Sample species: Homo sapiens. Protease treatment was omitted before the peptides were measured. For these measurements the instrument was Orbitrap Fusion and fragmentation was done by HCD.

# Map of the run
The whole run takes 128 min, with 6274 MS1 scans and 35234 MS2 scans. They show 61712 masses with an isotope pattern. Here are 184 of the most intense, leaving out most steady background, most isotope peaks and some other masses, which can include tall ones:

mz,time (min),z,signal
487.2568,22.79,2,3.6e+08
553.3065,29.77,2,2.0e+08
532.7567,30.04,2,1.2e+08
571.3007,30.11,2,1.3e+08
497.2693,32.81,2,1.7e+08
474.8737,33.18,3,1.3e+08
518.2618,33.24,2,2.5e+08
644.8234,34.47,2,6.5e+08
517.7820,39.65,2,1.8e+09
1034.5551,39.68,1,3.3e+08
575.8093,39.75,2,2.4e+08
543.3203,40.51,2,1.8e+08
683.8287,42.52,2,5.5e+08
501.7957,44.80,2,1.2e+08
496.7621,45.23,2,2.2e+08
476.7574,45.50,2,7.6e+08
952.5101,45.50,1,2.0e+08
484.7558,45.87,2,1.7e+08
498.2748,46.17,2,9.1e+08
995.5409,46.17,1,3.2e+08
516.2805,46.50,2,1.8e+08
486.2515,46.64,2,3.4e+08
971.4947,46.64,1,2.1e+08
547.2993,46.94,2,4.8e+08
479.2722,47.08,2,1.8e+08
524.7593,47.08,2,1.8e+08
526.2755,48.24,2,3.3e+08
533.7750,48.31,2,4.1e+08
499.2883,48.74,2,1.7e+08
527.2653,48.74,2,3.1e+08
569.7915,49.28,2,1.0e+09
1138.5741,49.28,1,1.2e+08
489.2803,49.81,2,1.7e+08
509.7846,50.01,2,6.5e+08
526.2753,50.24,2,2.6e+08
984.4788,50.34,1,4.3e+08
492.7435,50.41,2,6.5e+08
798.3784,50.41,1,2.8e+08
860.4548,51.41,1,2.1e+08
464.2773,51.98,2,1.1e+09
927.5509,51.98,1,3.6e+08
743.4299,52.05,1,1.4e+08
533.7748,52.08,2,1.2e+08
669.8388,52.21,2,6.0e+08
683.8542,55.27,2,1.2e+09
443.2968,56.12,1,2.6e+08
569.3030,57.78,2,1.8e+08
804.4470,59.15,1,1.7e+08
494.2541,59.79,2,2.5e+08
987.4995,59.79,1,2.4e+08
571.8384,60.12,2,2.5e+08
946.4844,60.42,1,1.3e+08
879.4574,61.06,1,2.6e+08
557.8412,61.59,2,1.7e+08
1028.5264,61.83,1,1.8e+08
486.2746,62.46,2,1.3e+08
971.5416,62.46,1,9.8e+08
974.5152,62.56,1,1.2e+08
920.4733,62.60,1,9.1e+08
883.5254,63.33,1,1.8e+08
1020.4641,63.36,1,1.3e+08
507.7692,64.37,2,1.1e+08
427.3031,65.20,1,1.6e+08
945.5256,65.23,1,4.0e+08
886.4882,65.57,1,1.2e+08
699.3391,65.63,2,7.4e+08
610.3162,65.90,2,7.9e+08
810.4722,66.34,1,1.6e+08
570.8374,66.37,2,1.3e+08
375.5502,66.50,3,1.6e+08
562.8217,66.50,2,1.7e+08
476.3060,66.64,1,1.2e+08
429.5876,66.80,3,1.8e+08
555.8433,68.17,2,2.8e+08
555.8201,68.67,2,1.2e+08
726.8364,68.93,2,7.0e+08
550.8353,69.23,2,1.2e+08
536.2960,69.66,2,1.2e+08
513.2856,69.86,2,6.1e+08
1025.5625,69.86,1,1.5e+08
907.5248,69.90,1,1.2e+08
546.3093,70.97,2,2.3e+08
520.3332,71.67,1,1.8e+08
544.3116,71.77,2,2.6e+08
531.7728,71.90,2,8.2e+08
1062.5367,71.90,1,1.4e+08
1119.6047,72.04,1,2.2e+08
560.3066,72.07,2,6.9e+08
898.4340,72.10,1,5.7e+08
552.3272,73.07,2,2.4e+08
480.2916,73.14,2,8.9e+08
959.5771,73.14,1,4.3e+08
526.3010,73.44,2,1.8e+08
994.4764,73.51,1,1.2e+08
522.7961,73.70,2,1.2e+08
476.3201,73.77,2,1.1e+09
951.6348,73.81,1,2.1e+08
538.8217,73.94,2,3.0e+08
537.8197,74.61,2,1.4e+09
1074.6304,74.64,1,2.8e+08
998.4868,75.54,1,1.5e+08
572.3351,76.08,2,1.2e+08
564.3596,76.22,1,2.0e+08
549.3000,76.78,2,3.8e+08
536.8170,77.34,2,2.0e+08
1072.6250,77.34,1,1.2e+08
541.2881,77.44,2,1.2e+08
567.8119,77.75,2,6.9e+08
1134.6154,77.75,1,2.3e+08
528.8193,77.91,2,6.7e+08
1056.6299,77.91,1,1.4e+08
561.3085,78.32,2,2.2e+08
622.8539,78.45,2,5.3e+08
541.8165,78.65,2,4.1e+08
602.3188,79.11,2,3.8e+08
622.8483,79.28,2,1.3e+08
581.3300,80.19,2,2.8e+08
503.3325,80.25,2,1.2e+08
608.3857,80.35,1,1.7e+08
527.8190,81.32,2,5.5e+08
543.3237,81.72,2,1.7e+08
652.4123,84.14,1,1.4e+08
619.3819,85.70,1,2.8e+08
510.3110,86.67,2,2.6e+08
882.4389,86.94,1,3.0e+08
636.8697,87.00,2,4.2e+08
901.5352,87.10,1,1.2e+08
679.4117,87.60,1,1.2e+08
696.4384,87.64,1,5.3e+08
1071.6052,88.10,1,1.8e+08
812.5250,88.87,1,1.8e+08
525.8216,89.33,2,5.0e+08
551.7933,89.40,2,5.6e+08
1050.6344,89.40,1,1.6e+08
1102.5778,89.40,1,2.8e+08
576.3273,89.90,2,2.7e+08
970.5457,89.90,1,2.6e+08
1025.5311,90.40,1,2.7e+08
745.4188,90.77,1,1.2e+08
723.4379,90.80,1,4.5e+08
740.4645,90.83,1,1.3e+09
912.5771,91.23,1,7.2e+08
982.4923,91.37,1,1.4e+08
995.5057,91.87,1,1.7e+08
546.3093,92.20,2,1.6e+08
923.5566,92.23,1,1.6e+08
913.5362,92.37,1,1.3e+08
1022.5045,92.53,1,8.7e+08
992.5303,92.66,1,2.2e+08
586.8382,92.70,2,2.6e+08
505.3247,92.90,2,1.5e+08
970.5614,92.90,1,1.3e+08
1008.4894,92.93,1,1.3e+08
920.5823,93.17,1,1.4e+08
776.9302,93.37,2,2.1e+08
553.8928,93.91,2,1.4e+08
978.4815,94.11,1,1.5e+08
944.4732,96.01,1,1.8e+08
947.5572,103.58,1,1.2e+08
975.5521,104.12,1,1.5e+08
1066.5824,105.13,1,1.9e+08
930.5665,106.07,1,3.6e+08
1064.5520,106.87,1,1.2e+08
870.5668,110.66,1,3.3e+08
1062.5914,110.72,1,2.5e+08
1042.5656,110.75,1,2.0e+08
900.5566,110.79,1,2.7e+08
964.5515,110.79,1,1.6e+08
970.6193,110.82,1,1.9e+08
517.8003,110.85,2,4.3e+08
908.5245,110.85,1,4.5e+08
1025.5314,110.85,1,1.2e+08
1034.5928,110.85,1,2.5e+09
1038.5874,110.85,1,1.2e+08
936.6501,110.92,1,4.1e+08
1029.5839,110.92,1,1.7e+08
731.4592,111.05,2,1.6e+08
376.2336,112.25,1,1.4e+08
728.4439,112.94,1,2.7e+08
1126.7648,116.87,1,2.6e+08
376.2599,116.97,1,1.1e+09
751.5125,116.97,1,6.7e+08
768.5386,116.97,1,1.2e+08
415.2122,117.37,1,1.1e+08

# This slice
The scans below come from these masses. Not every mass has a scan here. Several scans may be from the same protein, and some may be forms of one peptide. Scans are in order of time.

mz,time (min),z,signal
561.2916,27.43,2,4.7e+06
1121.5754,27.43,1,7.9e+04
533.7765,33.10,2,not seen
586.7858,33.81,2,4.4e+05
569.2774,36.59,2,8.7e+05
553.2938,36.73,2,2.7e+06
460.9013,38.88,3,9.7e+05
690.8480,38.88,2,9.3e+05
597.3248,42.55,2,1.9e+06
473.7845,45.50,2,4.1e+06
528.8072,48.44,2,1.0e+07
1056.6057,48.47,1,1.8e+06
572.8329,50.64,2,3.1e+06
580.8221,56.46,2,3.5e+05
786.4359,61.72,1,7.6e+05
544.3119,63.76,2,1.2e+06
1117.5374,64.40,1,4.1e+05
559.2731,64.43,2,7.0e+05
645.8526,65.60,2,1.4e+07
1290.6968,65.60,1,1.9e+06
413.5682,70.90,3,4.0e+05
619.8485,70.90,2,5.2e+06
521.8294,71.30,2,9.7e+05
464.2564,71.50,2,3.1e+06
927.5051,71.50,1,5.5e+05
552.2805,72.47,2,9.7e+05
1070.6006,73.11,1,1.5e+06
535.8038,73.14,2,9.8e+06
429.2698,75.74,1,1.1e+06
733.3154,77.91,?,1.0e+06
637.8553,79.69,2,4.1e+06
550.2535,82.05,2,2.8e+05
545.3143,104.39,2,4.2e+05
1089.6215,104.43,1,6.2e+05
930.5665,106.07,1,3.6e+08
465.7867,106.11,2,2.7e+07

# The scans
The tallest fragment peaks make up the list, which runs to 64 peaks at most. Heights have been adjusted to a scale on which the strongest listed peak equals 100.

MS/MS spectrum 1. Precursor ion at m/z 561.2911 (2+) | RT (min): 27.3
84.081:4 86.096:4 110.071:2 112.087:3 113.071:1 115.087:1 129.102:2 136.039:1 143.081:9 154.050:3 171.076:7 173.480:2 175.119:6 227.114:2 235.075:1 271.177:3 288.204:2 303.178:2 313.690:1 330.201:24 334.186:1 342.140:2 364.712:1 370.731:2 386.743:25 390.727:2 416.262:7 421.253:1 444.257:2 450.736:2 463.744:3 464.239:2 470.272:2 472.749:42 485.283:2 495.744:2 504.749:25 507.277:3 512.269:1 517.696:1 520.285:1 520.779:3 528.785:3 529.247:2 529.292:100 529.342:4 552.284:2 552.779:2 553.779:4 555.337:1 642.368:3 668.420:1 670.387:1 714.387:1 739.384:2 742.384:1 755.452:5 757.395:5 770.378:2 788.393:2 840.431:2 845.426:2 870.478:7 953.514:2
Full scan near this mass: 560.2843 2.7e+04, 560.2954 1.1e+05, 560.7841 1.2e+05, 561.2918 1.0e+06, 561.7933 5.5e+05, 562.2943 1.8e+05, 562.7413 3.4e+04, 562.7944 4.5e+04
Peptide: SM[Oxidation]DSRLQRI
ID confidence: 0.99
Protein: PC4 and SFRS1-interacting protein (PSIP1, O75475)
Fragment annotation: 86.096 is imm L/I, 112.087 is imm R-NH3, 171.076 is b2-CH4SO, 235.075 is b2, 271.177 is y2-NH3, 288.204 is y2, 386.743 is y6^2+, 416.262 is y3, 444.257 is y7^2+, 495.744 is b8^2+, 529.292 is parent-CH4SO^2+, 529.342 is y4, 552.284 is parent-H2O^2+, 552.779 is parent-NH3^2+, 668.420 is y5-NH3, 755.452 is y6-NH3, 770.378 is b7-CH4SO, 870.478 is y7-NH3

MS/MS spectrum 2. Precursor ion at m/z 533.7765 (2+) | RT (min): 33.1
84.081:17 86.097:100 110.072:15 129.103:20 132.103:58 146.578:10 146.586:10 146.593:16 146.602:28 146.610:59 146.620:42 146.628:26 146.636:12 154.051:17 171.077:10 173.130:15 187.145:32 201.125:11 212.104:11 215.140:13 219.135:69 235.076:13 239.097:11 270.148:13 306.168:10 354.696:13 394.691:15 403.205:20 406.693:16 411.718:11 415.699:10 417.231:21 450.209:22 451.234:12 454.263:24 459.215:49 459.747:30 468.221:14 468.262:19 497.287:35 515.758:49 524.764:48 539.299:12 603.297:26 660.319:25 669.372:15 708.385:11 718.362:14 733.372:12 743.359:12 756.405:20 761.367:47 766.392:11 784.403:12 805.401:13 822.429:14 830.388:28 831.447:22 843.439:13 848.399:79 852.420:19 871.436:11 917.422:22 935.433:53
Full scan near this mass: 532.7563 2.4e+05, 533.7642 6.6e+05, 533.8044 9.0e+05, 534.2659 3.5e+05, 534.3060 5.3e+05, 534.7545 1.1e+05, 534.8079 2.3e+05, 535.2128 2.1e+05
Peptide: unidentified

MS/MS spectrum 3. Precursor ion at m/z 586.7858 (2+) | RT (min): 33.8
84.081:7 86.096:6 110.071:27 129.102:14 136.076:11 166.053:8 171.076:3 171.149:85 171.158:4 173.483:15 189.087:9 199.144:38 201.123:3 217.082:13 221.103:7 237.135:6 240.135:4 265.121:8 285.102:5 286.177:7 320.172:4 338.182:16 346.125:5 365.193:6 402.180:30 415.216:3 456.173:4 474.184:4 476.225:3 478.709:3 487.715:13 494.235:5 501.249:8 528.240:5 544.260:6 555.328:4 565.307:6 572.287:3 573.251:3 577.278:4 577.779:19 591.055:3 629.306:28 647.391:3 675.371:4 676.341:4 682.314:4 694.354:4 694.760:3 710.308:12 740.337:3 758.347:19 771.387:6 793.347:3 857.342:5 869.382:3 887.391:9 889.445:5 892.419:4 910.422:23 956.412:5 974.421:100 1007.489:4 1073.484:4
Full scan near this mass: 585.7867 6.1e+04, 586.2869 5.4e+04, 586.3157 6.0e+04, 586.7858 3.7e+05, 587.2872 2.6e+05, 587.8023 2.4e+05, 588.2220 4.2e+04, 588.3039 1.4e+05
Peptide: VVSEEGAVHM[Oxidation]V
ID confidence: 0.99
Protein: Zinc finger protein 407 (ZNF407, Q9C0G0)
Fragment annotation: 110.071 is imm H, 171.149 is a2, 189.087 is SE-CO internal, 199.144 is b2, 201.123 is y2-CH4SO, 217.082 is SE internal, 237.135 is VH internal, 265.121 is y2, 285.102 is HM[Oxidation] internal, 286.177 is b3, 338.182 is y3-CH4SO, 346.125 is SEE internal, 365.193 is GAVH internal, 402.180 is y3, 415.216 is b4, 478.709 is y9-H2O^2+, 487.715 is y9^2+, 501.249 is y4, 528.240 is b10^2+, 544.260 is b5, 565.307 is y6-CH4SO, 572.287 is y5, 577.779 is parent-H2O^2+, 629.306 is y6, 694.354 is y7-CH4SO, 740.337 is y7-H2O, 758.347 is y7, 771.387 is b8, 869.382 is y8-H2O, 887.391 is y8, 910.422 is y9-CH4SO, 956.412 is y9-H2O, 974.421 is y9, 1073.484 is y10

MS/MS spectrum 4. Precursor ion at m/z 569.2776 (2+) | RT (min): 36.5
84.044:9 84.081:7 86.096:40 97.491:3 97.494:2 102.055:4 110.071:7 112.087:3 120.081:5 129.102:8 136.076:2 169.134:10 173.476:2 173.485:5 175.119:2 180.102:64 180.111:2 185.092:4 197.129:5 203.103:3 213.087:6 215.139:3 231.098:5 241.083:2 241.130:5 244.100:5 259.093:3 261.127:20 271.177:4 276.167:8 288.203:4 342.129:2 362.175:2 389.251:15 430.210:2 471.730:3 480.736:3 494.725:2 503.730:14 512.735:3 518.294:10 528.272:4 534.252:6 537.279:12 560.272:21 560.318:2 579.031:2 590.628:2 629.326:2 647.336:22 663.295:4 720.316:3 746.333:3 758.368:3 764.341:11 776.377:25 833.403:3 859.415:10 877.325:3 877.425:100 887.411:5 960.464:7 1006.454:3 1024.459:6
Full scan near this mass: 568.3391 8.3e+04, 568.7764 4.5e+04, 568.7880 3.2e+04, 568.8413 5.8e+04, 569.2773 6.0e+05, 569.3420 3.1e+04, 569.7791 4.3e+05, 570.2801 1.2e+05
Peptide: LM[Oxidation]TEEETRL
ID confidence: 0.99
Protein: Lysine-specific demethylase 5A (KDM5A, P29375)
Fragment annotation: 84.044 is imm E-H2O, 86.096 is imm L/I, 102.055 is imm E, 112.087 is imm R-NH3, 197.129 is b2-CH4SO, 203.103 is TE-CO internal, 213.087 is TE-H2O internal, 231.098 is TE internal, 241.083 is EE-H2O internal, 259.093 is EE internal, 261.127 is b2, 271.177 is y2-NH3, 288.203 is y2, 362.175 is b3, 389.251 is y3, 430.210 is y7-H2O^2+, 480.736 is y8-CH4SO^2+, 494.725 is b8-H2O^2+, 503.730 is b8^2+, 512.735 is y8^2+, 518.294 is y4, 537.279 is parent-CH4SO^2+, 560.272 is parent-H2O^2+, 629.326 is y5-H2O, 647.336 is y5, 758.368 is y6-H2O, 776.377 is y6, 859.415 is y7-H2O, 877.425 is y7, 960.464 is y8-CH4SO, 1006.454 is b8, 1024.459 is y8

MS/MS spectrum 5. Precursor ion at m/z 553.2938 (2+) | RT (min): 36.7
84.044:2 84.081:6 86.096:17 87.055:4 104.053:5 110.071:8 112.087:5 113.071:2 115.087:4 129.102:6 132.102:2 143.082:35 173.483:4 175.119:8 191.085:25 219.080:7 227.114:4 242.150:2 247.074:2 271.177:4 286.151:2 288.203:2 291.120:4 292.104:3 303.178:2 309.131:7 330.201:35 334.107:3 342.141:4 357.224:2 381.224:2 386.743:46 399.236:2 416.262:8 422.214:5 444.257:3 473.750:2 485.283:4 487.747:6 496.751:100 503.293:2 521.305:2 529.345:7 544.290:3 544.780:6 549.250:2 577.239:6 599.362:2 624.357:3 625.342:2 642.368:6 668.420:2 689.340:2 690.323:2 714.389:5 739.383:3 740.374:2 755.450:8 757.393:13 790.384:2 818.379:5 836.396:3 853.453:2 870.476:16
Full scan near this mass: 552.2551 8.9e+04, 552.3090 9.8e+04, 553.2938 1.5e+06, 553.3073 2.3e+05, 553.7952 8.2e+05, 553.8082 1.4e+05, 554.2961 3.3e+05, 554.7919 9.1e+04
Against scan 1, this peptide measures about 15.99 Da lighter. Recurring here: scan 1's y2, y3, y4, y6^2+ and y7^2+. Shifted by that mass, divided by the ion's charge: that scan's b2 to 219.080, b8^2+ to 487.747.
Peptide: SMDSRLQRI
ID confidence: 0.99
Protein: PC4 and SFRS1-interacting protein (PSIP1, O75475)
Fragment annotation: 84.044 is imm Q-NH3, 86.096 is imm L/I, 104.053 is imm M, 112.087 is imm R-NH3, 132.102 is y1, 191.085 is a2, 219.080 is b2, 271.177 is y2-NH3, 288.203 is y2, 334.107 is b3, 357.224 is SRL internal, 386.743 is y6^2+, 399.236 is y3-NH3, 416.262 is y3, 444.257 is y7^2+, 485.283 is SRLQ internal, 487.747 is b8^2+, 529.345 is y4, 544.290 is parent-H2O^2+, 544.780 is parent-NH3^2+, 577.239 is b5, 668.420 is y5-NH3, 690.323 is b6, 755.450 is y6-NH3, 790.384 is a7, 818.379 is b7, 870.476 is y7-NH3

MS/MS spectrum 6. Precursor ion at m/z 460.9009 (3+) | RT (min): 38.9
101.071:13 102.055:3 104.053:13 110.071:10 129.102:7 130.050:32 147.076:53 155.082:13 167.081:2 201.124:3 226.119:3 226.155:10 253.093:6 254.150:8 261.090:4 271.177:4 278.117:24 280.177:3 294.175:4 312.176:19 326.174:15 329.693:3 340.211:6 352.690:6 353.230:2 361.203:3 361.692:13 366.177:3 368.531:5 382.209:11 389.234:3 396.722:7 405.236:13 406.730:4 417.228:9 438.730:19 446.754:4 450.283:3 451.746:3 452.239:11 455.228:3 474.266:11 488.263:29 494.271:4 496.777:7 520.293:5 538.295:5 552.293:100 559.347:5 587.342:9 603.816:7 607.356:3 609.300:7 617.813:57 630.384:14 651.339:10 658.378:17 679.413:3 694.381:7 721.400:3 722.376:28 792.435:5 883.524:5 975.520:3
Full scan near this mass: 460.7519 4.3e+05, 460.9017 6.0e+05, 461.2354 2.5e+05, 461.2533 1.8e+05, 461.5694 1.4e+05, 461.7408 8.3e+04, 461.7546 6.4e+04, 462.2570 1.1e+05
Peptide: RM[Oxidation]LPHAPGVQMQ
ID confidence: 0.99
Protein: Histone deacetylase 2 (HDAC2, Q92769) (or a close relative)
Fragment annotation: 101.071 is imm Q, 104.053 is imm M, 110.071 is imm H, 130.050 is y1-NH3, 147.076 is y1, 155.082 is PG internal, 226.119 is APG internal, 254.150 is PGV internal, 261.090 is y2-NH3, 278.117 is y2, 326.174 is b5^2+, 352.690 is b6-H2O^2+, 353.230 is b3-CH4SO, 361.692 is b6^2+, 382.209 is PGVQ internal, 389.234 is a3, 417.228 is b3, 438.730 is b8^2+, 450.283 is b4-CH4SO, 455.228 is parent-NH3^3+, 488.263 is b9^2+, 552.293 is b10^2+, 587.342 is b5-CH4SO, 609.300 is b11-NH3^2+, 617.813 is b11^2+, 651.339 is b5, 658.378 is b6-CH4SO, 694.381 is a6, 722.376 is b6, 975.520 is b9

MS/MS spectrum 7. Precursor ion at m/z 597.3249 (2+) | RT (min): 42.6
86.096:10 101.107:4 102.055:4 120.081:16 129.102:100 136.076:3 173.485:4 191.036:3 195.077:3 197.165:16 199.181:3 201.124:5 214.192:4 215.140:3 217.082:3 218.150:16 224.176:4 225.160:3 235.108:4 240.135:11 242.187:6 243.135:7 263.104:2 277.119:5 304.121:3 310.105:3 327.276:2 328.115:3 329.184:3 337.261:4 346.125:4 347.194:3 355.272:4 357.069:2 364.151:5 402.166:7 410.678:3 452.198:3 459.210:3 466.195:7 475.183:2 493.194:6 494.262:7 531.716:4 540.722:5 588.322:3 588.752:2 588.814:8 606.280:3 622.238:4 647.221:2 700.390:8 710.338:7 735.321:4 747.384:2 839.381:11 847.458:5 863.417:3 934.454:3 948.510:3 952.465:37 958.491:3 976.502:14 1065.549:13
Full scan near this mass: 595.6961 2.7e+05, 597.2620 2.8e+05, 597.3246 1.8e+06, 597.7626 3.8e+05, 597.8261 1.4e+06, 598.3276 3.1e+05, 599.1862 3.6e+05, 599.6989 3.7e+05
Peptide: KIIETDFEKA
ID confidence: 0.99
Protein: Zinc transporter ZIP3 (SLC39A3, Q9BRY0)
Fragment annotation: 86.096 is imm L/I, 101.107 is a1, 102.055 is imm E, 120.081 is imm F, 201.124 is y2-NH3, 214.192 is a2, 215.140 is IE-CO internal, 217.082 is TD internal, 218.150 is y2, 224.176 is b2-H2O, 225.160 is b2-NH3, 235.108 is DF-CO internal, 242.187 is b2, 243.135 is IE internal, 263.104 is DF internal, 277.119 is FE internal, 327.276 is a3, 328.115 is ETD-H2O internal, 329.184 is y3-H2O, 337.261 is b3-H2O, 346.125 is ETD internal, 347.194 is y3, 355.272 is b3, 364.151 is TDF internal, 459.210 is IETD internal, 493.194 is ETDF internal, 494.262 is y4, 588.322 is parent-H2O^2+, 588.814 is parent-NH3^2+, 700.390 is b6, 710.338 is y6, 839.381 is y7, 847.458 is b7, 934.454 is y8-H2O, 948.510 is a8, 952.465 is y8, 958.491 is b8-H2O, 976.502 is b8, 1065.549 is y9

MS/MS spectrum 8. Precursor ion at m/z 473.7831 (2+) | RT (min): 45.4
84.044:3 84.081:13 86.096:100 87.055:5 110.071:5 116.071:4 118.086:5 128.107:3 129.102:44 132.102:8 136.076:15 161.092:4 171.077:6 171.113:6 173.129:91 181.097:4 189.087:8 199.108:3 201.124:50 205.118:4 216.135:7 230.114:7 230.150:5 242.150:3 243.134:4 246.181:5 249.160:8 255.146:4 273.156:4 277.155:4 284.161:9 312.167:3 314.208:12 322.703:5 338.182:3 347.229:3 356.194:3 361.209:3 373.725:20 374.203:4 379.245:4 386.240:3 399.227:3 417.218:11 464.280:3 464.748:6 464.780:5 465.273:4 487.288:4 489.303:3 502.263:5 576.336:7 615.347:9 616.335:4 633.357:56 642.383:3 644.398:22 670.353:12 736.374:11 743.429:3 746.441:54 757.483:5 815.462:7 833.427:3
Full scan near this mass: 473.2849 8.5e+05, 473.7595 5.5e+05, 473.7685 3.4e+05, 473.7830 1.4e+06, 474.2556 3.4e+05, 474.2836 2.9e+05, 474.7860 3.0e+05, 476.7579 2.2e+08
Peptide: SLIGSKTQI
ID confidence: 0.99
Protein: Proteasome subunit alpha type-1 (PSMA1, P25786)
Fragment annotation: 84.044 is imm Q-NH3, 84.081 is imm K-NH3, 86.096 is imm L/I, 132.102 is y1, 171.113 is IG internal, 173.129 is a2, 201.124 is b2, 216.135 is SK internal, 230.114 is TQ internal, 230.150 is KT internal, 242.150 is y2-H2O, 243.134 is y2-NH3, 255.146 is GSK-H2O internal, 273.156 is GSK internal, 314.208 is b3, 361.209 is y3, 373.725 is y7^2+, 374.203 is GSKT internal, 386.240 is IGSK internal, 399.227 is b8-H2O^2+, 464.780 is parent-H2O^2+, 465.273 is parent-NH3^2+, 489.303 is y4, 576.336 is y5, 615.347 is y6-H2O, 616.335 is y6-NH3, 633.357 is y6, 746.441 is y7, 815.462 is b8

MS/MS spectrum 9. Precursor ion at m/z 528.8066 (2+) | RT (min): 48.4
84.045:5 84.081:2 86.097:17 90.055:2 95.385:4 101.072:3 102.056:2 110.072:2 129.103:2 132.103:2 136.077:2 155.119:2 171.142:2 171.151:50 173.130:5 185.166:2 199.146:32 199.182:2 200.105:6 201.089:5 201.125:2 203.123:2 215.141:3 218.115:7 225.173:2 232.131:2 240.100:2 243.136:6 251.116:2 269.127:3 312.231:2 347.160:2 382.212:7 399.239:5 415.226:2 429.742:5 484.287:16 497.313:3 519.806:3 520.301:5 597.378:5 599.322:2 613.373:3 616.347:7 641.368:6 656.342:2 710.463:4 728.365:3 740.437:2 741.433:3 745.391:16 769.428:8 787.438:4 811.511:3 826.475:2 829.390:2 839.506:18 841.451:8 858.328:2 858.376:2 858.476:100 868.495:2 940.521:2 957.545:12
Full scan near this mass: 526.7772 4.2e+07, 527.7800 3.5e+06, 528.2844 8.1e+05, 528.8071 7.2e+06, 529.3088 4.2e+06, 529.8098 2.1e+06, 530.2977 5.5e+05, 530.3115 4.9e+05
Peptide: VVLERIEQA
ID confidence: 0.99
Protein: Protein pelota homolog (PELO, Q9BRX2)
Fragment annotation: 84.045 is imm E-H2O, 86.097 is imm L/I, 90.055 is y1, 101.072 is imm Q, 102.056 is imm E, 171.151 is a2, 199.146 is b2, 200.105 is y2-H2O, 201.089 is y2-NH3, 215.141 is LE-CO internal, 218.115 is y2, 243.136 is LE internal, 312.231 is b3, 347.160 is y3, 399.239 is LER internal, 429.742 is y7^2+, 484.287 is b8^2+, 519.806 is parent-H2O^2+, 520.301 is parent-NH3^2+, 597.378 is b5, 599.322 is y5-NH3, 616.347 is y5, 710.463 is b6, 728.365 is y6-NH3, 745.391 is y6, 811.511 is a7, 839.506 is b7, 841.451 is y7-NH3, 858.476 is y7, 940.521 is y8-NH3, 957.545 is y8

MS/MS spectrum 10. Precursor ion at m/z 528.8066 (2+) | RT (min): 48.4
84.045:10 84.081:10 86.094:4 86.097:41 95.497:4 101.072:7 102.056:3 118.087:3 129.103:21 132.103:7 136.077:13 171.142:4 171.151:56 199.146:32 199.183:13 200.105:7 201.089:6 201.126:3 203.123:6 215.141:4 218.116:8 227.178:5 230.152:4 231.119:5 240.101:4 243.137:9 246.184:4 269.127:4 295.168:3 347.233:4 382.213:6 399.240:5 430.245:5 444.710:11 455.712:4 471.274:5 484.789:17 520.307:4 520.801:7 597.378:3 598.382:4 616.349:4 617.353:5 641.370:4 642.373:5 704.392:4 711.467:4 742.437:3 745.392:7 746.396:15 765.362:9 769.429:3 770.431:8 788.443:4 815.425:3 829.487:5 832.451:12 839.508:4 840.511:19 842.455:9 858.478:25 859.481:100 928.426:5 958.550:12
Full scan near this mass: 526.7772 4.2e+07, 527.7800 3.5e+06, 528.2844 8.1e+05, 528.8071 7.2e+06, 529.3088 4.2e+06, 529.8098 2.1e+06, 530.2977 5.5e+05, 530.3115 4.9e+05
Same precursor as scan 9 and at about the same time. The peaks in common include scan 9's b2, b5, b7, y2, y5, y6 and y7.
Peptide: VVLERIEQA
ID confidence: 0.99
Protein: Protein pelota homolog (PELO, Q9BRX2)
Fragment annotation: 84.045 is imm E-H2O, 86.097 is imm L/I, 101.072 is imm Q, 102.056 is imm E, 171.151 is a2, 199.146 is b2, 200.105 is y2-H2O, 201.089 is y2-NH3, 218.116 is y2, 399.240 is LER internal, 597.378 is b5, 616.349 is y5, 745.392 is y6, 839.508 is b7, 858.478 is y7

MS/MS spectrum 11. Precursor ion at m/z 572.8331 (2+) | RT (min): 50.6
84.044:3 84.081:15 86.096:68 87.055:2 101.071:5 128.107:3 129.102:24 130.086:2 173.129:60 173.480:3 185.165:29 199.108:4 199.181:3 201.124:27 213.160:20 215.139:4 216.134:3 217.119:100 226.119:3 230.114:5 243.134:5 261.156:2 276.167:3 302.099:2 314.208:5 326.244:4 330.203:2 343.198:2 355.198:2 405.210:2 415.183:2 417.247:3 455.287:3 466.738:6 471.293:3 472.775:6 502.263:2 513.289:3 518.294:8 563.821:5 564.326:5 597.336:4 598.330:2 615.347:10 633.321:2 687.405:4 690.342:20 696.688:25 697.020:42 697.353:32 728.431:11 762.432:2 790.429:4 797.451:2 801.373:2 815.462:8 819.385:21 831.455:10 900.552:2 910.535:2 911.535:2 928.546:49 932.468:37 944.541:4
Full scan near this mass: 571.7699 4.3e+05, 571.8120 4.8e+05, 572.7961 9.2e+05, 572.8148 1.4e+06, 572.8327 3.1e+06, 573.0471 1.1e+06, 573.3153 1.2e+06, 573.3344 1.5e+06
Against scan 8, the neutral mass is about 198.10 Da heavier. The peaks in common include that scan's b2, b3 and b8. Shifted by that mass, divided by the ion's charge: that scan's y1 to 330.203 (y3 here), y6 to 831.455 (y8 here), y7 to 944.541 (y9 here), y7^2+ to 472.775 (y9^2+ here).
Peptide: SLIGSKTQIPT
ID confidence: 0.99
Protein: Proteasome subunit alpha type-1 (PSMA1, P25786)
Fragment annotation: 84.044 is imm Q-NH3, 84.081 is imm K-NH3, 86.096 is imm L/I, 101.071 is imm Q, 173.129 is a2, 199.108 is y2-H2O, 201.124 is b2, 216.134 is SK internal, 217.119 is y2, 230.114 is TQ internal, 314.208 is b3, 330.203 is y3, 343.198 is TQI internal, 471.293 is KTQI internal, 472.775 is y9^2+, 687.405 is b7, 797.451 is b8-H2O, 815.462 is b8, 831.455 is y8, 900.552 is a9, 910.535 is b9-H2O, 911.535 is b9-H2O M+1, 928.546 is b9, 944.541 is y9

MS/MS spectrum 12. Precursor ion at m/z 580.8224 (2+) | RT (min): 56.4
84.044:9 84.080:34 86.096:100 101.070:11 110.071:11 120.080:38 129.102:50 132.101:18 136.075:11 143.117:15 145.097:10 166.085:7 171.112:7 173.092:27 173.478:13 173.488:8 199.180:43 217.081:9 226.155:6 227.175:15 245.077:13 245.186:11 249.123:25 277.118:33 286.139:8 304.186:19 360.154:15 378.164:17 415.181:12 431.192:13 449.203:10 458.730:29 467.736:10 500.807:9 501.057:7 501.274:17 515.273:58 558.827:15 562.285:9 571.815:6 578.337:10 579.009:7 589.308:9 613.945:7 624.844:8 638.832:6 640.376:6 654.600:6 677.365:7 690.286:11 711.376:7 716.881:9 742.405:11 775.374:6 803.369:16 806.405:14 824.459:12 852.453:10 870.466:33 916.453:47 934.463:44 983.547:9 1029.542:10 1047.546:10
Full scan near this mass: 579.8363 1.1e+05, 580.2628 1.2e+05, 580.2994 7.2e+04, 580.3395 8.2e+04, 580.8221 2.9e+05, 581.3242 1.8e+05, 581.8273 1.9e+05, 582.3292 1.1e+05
Peptide: ILQERM[Oxidation]ELL
ID confidence: 0.99
Protein: Janus kinase and microtubule-interacting protein 2 (JAKMIP2, Q96AA8)
Fragment annotation: 84.044 is imm E-H2O, 86.096 is imm L/I, 101.070 is imm Q, 132.101 is y1, 199.180 is a2, 227.175 is b2, 245.186 is y2, 458.730 is b7^2+, 467.736 is y7^2+, 515.273 is b8^2+, 571.815 is parent-H2O^2+, 640.376 is b5, 677.365 is y5, 742.405 is y6-CH4SO, 806.405 is y6, 852.453 is b7-CH4SO, 870.466 is y7-CH4SO, 916.453 is b7, 934.463 is y7, 983.547 is y8-CH4SO, 1029.542 is b8, 1047.546 is y8

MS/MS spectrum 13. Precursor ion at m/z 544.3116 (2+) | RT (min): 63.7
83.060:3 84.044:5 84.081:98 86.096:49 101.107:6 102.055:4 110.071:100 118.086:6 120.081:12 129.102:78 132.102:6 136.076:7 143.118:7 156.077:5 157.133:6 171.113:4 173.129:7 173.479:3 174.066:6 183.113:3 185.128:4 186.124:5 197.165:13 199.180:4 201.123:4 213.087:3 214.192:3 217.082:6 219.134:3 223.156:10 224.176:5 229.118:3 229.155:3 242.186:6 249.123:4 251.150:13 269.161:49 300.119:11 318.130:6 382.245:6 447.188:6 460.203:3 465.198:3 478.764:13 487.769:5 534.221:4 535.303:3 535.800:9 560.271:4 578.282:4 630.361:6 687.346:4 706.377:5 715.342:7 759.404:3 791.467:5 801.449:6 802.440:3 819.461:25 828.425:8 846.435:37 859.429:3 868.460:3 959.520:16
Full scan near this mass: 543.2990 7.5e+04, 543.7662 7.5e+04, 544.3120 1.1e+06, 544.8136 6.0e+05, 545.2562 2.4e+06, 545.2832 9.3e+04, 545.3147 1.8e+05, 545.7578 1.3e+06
Peptide: KLSETFLHI
ID confidence: 0.99
Protein: StAR-related lipid transfer protein 13 (STARD13, Q9Y3M8)
Fragment annotation: 84.044 is imm E-H2O, 84.081 is imm K-NH3, 86.096 is imm L/I, 101.107 is a1, 102.055 is imm E, 110.071 is imm H, 120.081 is imm F, 132.102 is y1, 173.129 is LS-CO internal, 183.113 is LS-H2O internal, 201.123 is LS internal, 214.192 is a2, 217.082 is SE internal, 224.176 is b2-H2O, 242.186 is b2, 249.123 is TF internal, 251.150 is y2-H2O, 269.161 is y2, 300.119 is SET-H2O internal, 318.130 is SET internal, 382.245 is y3, 465.198 is SETF internal, 478.764 is b8^2+, 535.303 is parent-H2O^2+, 535.800 is parent-NH3^2+, 630.361 is y5, 706.377 is b6, 759.404 is y6, 791.467 is a7, 801.449 is b7-H2O, 802.440 is b7-NH3, 819.461 is b7, 828.425 is y7-H2O, 846.435 is y7, 959.520 is y8

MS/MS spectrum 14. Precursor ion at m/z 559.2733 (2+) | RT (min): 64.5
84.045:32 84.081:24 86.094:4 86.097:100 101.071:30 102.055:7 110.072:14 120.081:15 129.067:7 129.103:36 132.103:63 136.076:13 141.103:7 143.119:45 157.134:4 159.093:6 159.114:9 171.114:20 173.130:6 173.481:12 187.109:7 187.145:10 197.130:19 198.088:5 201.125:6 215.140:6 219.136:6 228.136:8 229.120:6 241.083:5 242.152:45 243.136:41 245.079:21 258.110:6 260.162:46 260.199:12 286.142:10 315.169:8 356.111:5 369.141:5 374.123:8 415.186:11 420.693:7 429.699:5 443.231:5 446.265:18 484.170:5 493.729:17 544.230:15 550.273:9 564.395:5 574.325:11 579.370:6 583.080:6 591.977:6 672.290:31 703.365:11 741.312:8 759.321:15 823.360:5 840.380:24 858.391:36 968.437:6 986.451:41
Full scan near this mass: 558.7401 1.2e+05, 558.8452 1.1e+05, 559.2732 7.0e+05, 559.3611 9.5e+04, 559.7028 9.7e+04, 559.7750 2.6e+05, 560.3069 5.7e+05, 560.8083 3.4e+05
Peptide: GLDEEQSVQL
ID confidence: 0.99
Protein: Nucleoporin NUP188 (NUP188, Q5SRE5)
Fragment annotation: 84.045 is imm E-H2O, 86.097 is imm L/I, 101.071 is imm Q, 102.055 is imm E, 132.103 is y1, 143.119 is a2, 159.114 is SV-CO internal, 171.114 is b2, 187.109 is SV internal, 201.125 is LD-CO internal, 228.136 is VQ internal, 229.120 is LD internal, 242.152 is y2-H2O, 243.136 is y2-NH3, 245.079 is DE internal, 258.110 is EQ internal, 260.162 is y2, 286.142 is b3, 315.169 is QSV internal, 356.111 is DEE-H2O internal, 374.123 is DEE internal, 415.186 is b4, 443.231 is QSVQ internal, 446.265 is y4, 544.230 is b5, 550.273 is parent-H2O^2+, 574.325 is y5, 672.290 is b6, 703.365 is y6, 741.312 is b7-H2O, 759.321 is b7, 840.380 is b8-H2O, 858.391 is b8, 968.437 is b9-H2O, 986.451 is b9

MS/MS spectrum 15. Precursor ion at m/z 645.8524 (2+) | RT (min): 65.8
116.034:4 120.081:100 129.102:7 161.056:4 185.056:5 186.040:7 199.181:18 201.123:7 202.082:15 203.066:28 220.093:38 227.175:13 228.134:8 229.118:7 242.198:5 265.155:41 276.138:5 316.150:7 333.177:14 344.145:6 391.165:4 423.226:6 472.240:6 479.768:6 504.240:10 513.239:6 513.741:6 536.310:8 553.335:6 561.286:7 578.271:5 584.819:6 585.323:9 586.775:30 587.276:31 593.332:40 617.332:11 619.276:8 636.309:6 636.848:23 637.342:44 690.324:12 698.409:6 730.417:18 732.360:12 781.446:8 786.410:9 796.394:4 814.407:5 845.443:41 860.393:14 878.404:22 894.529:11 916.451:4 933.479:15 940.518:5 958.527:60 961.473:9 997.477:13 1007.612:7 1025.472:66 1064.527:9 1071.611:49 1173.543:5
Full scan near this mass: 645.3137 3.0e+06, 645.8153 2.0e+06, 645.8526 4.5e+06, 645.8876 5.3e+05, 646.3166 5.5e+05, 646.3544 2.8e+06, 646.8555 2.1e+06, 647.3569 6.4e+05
Peptide: ILM[Oxidation]KDIDILNS
ID confidence: 0.99
Protein: SWI/SNF-related matrix-associated actin-dependent regulator of chromatin subfamily A member 5 (SMARCA5, O60264)
Fragment annotation: 199.181 is a2, 201.123 is DI-CO internal, 202.082 is y2-H2O, 203.066 is y2-NH3, 220.093 is y2, 227.175 is b2, 228.134 is LN internal, 229.118 is DI internal, 276.138 is M[Oxidation]K internal, 316.150 is y3-NH3, 333.177 is y3, 344.145 is DID internal, 391.165 is M[Oxidation]KD internal, 423.226 is b7^2+, 472.240 is KDID internal, 479.768 is b8^2+, 536.310 is b9^2+, 553.335 is b5-CH4SO, 561.286 is y5, 584.819 is b10-NH3^2+, 593.332 is b10^2+, 617.332 is b5, 636.848 is parent-H2O^2+, 637.342 is parent-NH3^2+, 730.417 is b6, 781.446 is b7-CH4SO, 845.443 is b7, 894.529 is b8-CH4SO, 940.518 is b8-H2O, 958.527 is b8, 1007.612 is b9-CH4SO, 1064.527 is y9, 1071.611 is b9

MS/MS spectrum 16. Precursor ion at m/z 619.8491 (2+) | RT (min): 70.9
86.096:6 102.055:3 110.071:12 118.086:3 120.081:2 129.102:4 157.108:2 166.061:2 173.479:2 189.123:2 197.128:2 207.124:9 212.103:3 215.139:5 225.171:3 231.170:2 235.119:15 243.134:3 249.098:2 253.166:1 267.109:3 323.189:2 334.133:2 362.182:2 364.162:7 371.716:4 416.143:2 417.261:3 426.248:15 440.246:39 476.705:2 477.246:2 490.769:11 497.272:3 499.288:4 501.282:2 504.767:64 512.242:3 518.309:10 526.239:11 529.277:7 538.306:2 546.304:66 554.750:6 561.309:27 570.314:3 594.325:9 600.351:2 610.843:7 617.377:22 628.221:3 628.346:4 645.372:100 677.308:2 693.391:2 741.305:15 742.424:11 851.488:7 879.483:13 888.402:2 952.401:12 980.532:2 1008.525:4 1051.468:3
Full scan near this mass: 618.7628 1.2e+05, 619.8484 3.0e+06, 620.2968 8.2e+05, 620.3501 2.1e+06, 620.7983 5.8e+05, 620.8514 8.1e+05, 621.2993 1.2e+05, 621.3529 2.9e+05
Peptide: RLFEVPHELV
ID confidence: 0.99
Protein: StAR-related lipid transfer protein 13 (STARD13, Q9Y3M8)
Fragment annotation: 86.096 is imm L/I, 102.055 is imm E, 110.071 is imm H, 118.086 is y1, 120.081 is imm F, 197.128 is VP internal, 207.124 is PH-CO internal, 215.139 is EL-CO internal, 231.170 is y2, 235.119 is PH internal, 243.134 is EL internal, 249.098 is HE-H2O internal, 253.166 is b2-NH3, 267.109 is HE internal, 323.189 is b5^2+, 364.162 is PHE internal, 371.716 is b6^2+, 417.261 is b3, 440.246 is b7^2+, 477.246 is PHEL internal, 497.272 is y4, 504.767 is b8^2+, 518.309 is a4, 529.277 is b4-NH3, 546.304 is b4, 561.309 is b9^2+, 594.325 is y5, 610.843 is parent-H2O^2+, 617.377 is a5, 628.346 is b5-NH3, 645.372 is b5, 693.391 is y6, 742.424 is b6, 851.488 is a7, 879.483 is b7, 980.532 is a8, 1008.525 is b8
Another precursor seems to contribute: HMM[Oxidation]PDLPNVGL (2+), giving 189.123 is y2, 416.143 is b3, 499.288 is y5, 628.221 is b5, 741.305 is b6, 952.401 is b8, 1051.468 is b9

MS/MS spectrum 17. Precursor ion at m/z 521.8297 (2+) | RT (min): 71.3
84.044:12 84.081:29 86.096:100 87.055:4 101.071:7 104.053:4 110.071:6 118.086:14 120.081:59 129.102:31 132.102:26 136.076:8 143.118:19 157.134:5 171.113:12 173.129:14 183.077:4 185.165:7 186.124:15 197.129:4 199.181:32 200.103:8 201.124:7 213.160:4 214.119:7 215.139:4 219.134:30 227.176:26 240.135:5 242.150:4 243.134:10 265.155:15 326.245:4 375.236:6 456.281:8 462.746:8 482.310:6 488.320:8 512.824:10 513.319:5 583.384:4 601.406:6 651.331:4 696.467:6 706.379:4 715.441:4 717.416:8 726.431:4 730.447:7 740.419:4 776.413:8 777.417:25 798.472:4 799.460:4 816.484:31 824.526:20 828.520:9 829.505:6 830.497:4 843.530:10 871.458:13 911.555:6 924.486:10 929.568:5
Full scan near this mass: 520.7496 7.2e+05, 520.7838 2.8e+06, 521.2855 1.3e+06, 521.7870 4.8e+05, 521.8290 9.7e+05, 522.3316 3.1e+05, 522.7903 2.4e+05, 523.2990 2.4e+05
Peptide: LLVKELQSL
ID confidence: 0.98
Protein: Transmembrane channel-like protein 6 (TMC6, Q7Z403)
Fragment annotation: 84.044 is imm E-H2O, 84.081 is imm K-NH3, 86.096 is imm L/I, 101.071 is imm Q, 132.102 is y1, 185.165 is LV-CO internal, 199.181 is a2, 201.124 is y2-H2O, 213.160 is LV internal, 215.139 is EL-CO internal, 219.134 is y2, 227.176 is b2, 242.150 is LQ internal, 243.134 is EL internal, 326.245 is b3, 456.281 is b8^2+, 512.824 is parent-H2O^2+, 513.319 is parent-NH3^2+, 583.384 is b5, 696.467 is b6, 717.416 is y6, 798.472 is y7-H2O, 799.460 is y7-NH3, 816.484 is y7, 824.526 is b7, 911.555 is b8, 929.568 is y8
Another precursor seems to contribute: AQLELISRL (2+), giving 200.103 is b2, 375.236 is y3, 488.320 is y4, 601.406 is y5, 730.447 is y6, 843.530 is y7

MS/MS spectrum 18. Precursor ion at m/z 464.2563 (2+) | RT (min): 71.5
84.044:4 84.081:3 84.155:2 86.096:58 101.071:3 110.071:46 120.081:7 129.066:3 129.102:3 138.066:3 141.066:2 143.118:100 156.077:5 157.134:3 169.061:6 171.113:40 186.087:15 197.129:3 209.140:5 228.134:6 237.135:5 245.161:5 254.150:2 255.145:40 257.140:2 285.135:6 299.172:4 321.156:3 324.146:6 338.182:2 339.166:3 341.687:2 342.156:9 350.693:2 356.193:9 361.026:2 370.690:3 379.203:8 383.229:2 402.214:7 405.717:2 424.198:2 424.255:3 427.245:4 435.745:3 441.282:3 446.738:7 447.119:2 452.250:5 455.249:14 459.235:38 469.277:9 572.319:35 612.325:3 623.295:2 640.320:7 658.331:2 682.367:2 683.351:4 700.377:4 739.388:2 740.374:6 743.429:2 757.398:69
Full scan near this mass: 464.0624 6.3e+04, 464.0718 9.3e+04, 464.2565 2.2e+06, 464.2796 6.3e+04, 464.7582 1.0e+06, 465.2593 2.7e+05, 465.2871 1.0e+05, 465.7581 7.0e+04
Peptide: GLGQLGFHV
ID confidence: 0.99
Protein: Signal-induced proliferation-associated 1-like protein 1 (SIPA1L1, O43166) (or a close relative)
Fragment annotation: 84.044 is imm Q-NH3, 86.096 is imm L/I, 101.071 is imm Q, 110.071 is imm H, 120.081 is imm F, 143.118 is a2, 171.113 is b2, 186.087 is GQ internal, 228.134 is b3, 237.135 is y2-H2O, 255.145 is y2, 257.140 is FH-CO internal, 285.135 is FH internal, 299.172 is LGQ internal, 338.182 is b4-H2O, 339.166 is b4-NH3, 342.156 is GFH internal, 350.693 is y6^2+, 356.193 is b4, 370.690 is y7-NH3^2+, 379.203 is y7^2+, 402.214 is y3, 405.717 is b8^2+, 435.745 is y8^2+, 441.282 is a5, 452.250 is b5-NH3, 455.249 is parent-H2O^2+, 459.235 is y4, 469.277 is b5, 572.319 is y5, 683.351 is y6-NH3, 700.377 is y6, 740.374 is y7-NH3, 757.398 is y7

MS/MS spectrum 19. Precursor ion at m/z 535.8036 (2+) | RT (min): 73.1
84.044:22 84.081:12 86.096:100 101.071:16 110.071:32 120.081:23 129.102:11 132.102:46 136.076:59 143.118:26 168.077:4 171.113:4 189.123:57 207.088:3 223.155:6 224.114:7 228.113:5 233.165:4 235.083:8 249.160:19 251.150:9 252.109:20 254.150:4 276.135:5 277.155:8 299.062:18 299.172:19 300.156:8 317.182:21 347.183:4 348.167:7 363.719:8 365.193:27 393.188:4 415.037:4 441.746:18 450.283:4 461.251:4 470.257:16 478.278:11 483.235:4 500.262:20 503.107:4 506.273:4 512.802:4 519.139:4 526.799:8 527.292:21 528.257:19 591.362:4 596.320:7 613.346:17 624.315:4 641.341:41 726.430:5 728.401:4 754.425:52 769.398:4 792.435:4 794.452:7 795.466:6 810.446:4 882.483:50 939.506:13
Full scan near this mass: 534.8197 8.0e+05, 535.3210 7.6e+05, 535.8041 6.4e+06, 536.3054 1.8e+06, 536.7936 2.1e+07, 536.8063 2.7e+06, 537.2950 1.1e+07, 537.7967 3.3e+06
Peptide: YLNHLIQGL
ID confidence: 0.99
Protein: StAR-related lipid transfer protein 13 (STARD13, Q9Y3M8)
Fragment annotation: 84.044 is imm Q-NH3, 86.096 is imm L/I, 101.071 is imm Q, 110.071 is imm H, 132.102 is y1, 136.076 is imm Y, 171.113 is y2-H2O, 189.123 is y2, 223.155 is HL-CO internal, 224.114 is NH-CO internal, 249.160 is a2, 251.150 is HL internal, 252.109 is NH internal, 277.155 is b2, 299.172 is y3-H2O, 300.156 is y3-NH3, 317.182 is y3, 365.193 is LNH internal, 441.746 is b7^2+, 461.251 is b8-H2O^2+, 470.257 is b8^2+, 478.278 is LNHL internal, 500.262 is a4, 526.799 is parent-H2O^2+, 527.292 is parent-NH3^2+, 528.257 is b4, 613.346 is a5, 624.315 is b5-NH3, 641.341 is b5, 726.430 is a6, 754.425 is b6, 794.452 is y7, 882.483 is b7, 939.506 is b8

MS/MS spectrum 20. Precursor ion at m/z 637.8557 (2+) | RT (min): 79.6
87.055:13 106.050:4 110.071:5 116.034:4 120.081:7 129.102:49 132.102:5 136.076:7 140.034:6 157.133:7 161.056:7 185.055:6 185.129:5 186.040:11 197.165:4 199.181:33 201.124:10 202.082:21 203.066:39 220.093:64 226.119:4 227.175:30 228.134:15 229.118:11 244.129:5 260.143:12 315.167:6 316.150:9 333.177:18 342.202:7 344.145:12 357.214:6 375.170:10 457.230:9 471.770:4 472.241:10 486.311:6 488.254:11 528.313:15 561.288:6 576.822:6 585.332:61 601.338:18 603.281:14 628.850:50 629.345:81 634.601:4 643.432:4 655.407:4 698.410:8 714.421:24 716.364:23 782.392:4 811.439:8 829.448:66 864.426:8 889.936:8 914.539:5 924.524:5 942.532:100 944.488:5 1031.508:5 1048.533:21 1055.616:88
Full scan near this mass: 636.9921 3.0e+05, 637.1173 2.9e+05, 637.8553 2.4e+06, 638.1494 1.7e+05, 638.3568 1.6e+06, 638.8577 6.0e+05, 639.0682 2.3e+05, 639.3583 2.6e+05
Relative to scan 15, this peptide measures about 15.99 Da lighter. Recurring here: that scan's b2, y2, y3 and y5. Shifted by that mass, divided by the ion's charge: that scan's b5 to 601.338, b6 to 714.421, b7 to 829.448, b8 to 942.532, b8^2+ to 471.770.
Peptide: ILMKDIDILNS
ID confidence: 0.99
Protein: SWI/SNF-related matrix-associated actin-dependent regulator of chromatin subfamily A member 5 (SMARCA5, O60264)
Fragment annotation: 87.055 is imm N, 106.050 is y1, 199.181 is a2, 201.124 is DI-CO internal, 202.082 is y2-H2O, 203.066 is y2-NH3, 220.093 is y2, 227.175 is b2, 228.134 is LN internal, 229.118 is DI internal, 244.129 is KD internal, 260.143 is MK internal, 315.167 is y3-H2O, 316.150 is y3-NH3, 333.177 is y3, 342.202 is IDI internal, 344.145 is DID internal, 357.214 is KDI internal, 375.170 is MKD internal, 457.230 is DIDI internal, 471.770 is b8^2+, 472.241 is KDID internal, 486.311 is b4, 488.254 is LMKD internal, 528.313 is b9^2+, 561.288 is y5, 576.822 is b10-NH3^2+, 585.332 is b10^2+, 601.338 is b5, 628.850 is parent-H2O^2+, 629.345 is parent-NH3^2+, 714.421 is b6, 811.439 is b7-H2O, 829.448 is b7, 914.539 is a8, 924.524 is b8-H2O, 942.532 is b8, 1031.508 is y9-NH3, 1048.533 is y9, 1055.616 is b9

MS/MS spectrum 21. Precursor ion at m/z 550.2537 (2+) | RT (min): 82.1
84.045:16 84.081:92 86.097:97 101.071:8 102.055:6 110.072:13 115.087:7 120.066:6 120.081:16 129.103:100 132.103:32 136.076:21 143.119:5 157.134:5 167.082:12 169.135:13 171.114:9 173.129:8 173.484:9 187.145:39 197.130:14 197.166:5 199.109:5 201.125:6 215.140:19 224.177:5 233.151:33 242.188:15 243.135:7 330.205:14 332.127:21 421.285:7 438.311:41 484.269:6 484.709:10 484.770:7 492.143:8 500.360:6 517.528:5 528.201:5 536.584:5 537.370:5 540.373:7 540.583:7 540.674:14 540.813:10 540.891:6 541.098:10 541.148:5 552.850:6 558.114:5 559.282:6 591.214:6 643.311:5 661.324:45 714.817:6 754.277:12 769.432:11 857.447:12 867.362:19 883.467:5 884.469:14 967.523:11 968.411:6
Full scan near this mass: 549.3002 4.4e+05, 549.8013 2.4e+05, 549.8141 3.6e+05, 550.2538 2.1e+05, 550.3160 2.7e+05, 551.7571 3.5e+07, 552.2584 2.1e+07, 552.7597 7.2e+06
Peptide: NM[Oxidation]DDVYITI
ID confidence: 0.99
Protein: Testis-expressed protein 2 (TEX2, Q8IWB9)
Fragment annotation: 86.097 is imm L/I, 132.103 is y1, 136.076 is imm Y, 215.140 is y2-H2O, 233.151 is y2, 492.143 is b4, 591.214 is b5, 754.277 is b6, 867.362 is b7, 968.411 is b8

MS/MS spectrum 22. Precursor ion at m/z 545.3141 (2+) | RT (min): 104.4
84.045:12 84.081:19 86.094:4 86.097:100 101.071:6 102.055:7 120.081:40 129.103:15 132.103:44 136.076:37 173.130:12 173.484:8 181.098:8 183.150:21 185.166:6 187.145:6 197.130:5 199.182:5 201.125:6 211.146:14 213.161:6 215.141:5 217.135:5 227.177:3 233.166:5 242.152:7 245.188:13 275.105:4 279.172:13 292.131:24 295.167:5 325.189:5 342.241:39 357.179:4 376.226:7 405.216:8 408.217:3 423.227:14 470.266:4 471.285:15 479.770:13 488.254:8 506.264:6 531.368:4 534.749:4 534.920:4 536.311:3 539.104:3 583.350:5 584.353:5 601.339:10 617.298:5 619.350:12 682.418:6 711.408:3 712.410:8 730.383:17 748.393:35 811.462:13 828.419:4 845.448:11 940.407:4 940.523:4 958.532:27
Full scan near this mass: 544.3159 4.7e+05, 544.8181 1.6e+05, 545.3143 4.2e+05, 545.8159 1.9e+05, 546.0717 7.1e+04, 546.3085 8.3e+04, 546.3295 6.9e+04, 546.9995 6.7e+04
Peptide: YQLTIEPLL
ID confidence: 0.99
Protein: DNA replication factor Cdt1 (CDT1, Q9H211)
Fragment annotation: 84.045 is imm E-H2O, 86.097 is imm L/I, 101.071 is imm Q, 102.055 is imm E, 132.103 is y1, 136.076 is imm Y, 183.150 is PL-CO internal, 187.145 is LT-CO internal, 197.130 is LT-H2O internal, 211.146 is PL internal, 215.141 is LT internal, 242.152 is QL internal, 245.188 is y2, 275.105 is b2-NH3, 292.131 is b2, 342.241 is y3, 405.216 is b3, 471.285 is y4, 488.254 is b4-H2O, 506.264 is b4, 536.311 is parent-H2O^2+, 601.339 is b5-H2O, 619.350 is b5, 730.383 is b6-H2O, 748.393 is b6, 828.419 is b7-NH3, 845.448 is b7, 940.523 is b8-H2O, 958.532 is b8
Another precursor seems to contribute: ILQDLQPFL (2+), giving 227.177 is b2, 279.172 is y2, 376.226 is y3, 470.266 is b4, 583.350 is b5, 711.408 is b6

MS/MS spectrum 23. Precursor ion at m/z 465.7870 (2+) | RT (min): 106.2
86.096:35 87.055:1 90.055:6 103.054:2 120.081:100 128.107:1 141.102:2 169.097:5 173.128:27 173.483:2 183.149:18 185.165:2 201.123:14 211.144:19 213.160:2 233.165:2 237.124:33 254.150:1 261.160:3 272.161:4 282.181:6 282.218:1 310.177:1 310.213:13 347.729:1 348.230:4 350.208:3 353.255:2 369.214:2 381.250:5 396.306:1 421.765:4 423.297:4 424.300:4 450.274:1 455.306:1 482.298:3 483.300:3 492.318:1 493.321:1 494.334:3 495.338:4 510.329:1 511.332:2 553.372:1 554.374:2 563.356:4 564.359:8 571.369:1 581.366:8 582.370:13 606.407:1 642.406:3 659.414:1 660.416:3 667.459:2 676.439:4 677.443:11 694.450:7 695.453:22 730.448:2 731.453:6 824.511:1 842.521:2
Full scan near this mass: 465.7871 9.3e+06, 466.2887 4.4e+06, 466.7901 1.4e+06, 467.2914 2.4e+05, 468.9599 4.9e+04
Peptide: SIAPIVIFA
ID confidence: 0.99
Protein: RuvB-like 1 (RUVBL1, Q9Y265)
Fragment annotation: 86.096 is imm L/I, 90.055 is y1, 120.081 is imm F, 141.102 is AP-CO internal, 169.097 is AP internal, 173.128 is a2, 183.149 is PI-CO internal, 185.165 is IV-CO internal, 201.123 is b2, 211.144 is PI internal, 213.160 is IV internal, 233.165 is IF-CO internal, 237.124 is y2, 254.150 is b3-H2O, 261.160 is IF internal, 272.161 is b3, 282.181 is IAP internal, 310.213 is PIV internal, 350.208 is y3, 369.214 is b4, 381.250 is APIV internal, 423.297 is PIVI internal, 482.298 is b5, 553.372 is a6, 563.356 is b6-H2O, 581.366 is b6, 659.414 is y6, 676.439 is b7-H2O, 694.450 is b7, 730.448 is y7

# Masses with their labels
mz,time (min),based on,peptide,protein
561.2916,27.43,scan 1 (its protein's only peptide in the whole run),SM[Oxidation]DSRLQRI,PSIP1 (rests on one peptide)
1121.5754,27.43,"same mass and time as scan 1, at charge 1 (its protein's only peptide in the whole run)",SM[Oxidation]DSRLQRI,PSIP1 (rests on one peptide)
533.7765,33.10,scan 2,not assigned,-
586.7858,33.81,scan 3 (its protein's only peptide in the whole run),VVSEEGAVHM[Oxidation]V,ZNF407 (rests on one peptide)
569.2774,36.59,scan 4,LM[Oxidation]TEEETRL,KDM5A
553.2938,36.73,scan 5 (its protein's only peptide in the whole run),SMDSRLQRI,PSIP1 (rests on one peptide)
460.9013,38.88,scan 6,RM[Oxidation]LPHAPGVQMQ,HDAC2 (or a close relative)
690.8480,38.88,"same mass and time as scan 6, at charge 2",RM[Oxidation]LPHAPGVQMQ,HDAC2 (or a close relative)
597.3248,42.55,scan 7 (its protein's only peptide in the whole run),KIIETDFEKA,SLC39A3 (rests on one peptide)
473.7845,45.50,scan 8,SLIGSKTQI,PSMA1
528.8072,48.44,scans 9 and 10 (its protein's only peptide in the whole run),VVLERIEQA,PELO (rests on one peptide)
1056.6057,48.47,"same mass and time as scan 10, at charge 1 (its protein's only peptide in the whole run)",VVLERIEQA,PELO (rests on one peptide)
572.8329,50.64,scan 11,SLIGSKTQIPT,PSMA1
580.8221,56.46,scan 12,ILQERM[Oxidation]ELL,JAKMIP2
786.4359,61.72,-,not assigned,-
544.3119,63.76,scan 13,KLSETFLHI,STARD13
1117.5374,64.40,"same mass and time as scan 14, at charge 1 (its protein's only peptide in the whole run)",GLDEEQSVQL,NUP188 (rests on one peptide)
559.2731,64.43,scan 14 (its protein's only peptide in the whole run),GLDEEQSVQL,NUP188 (rests on one peptide)
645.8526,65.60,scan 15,ILM[Oxidation]KDIDILNS,SMARCA5
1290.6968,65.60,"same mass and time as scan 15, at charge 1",ILM[Oxidation]KDIDILNS,SMARCA5
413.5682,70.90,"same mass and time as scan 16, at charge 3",RLFEVPHELV,STARD13
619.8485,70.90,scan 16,RLFEVPHELV,STARD13
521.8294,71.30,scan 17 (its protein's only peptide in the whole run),LLVKELQSL,TMC6 (rests on one peptide)
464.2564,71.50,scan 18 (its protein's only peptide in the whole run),GLGQLGFHV,SIPA1L1 (or a close relative) (rests on one peptide)
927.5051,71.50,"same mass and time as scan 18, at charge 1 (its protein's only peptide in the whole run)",GLGQLGFHV,SIPA1L1 (or a close relative) (rests on one peptide)
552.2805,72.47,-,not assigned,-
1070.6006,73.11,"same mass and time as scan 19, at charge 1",YLNHLIQGL,STARD13
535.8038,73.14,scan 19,YLNHLIQGL,STARD13
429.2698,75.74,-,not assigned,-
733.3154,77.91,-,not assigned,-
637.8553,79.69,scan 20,ILMKDIDILNS,SMARCA5
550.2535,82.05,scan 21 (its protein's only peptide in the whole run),NM[Oxidation]DDVYITI,TEX2 (rests on one peptide)
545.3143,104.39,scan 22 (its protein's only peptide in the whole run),YQLTIEPLL,CDT1 (rests on one peptide)
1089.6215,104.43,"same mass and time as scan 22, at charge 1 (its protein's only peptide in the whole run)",YQLTIEPLL,CDT1 (rests on one peptide)
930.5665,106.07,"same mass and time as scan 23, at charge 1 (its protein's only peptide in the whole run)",SIAPIVIFA,RUVBL1 (rests on one peptide)
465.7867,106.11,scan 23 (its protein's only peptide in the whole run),SIAPIVIFA,RUVBL1 (rests on one peptide)

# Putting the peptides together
- Scans 8 and 11: 2 peptides of Proteasome subunit alpha type-1 (PSMA1, P25786). These scans cover residues 110-120 of its 263 residues.
- Scans 13, 16 and 19: 3 peptides of StAR-related lipid transfer protein 13 (STARD13, Q9Y3M8). These scans cover residues 750-758, 866-875 and 909-917 of its 1113 residues.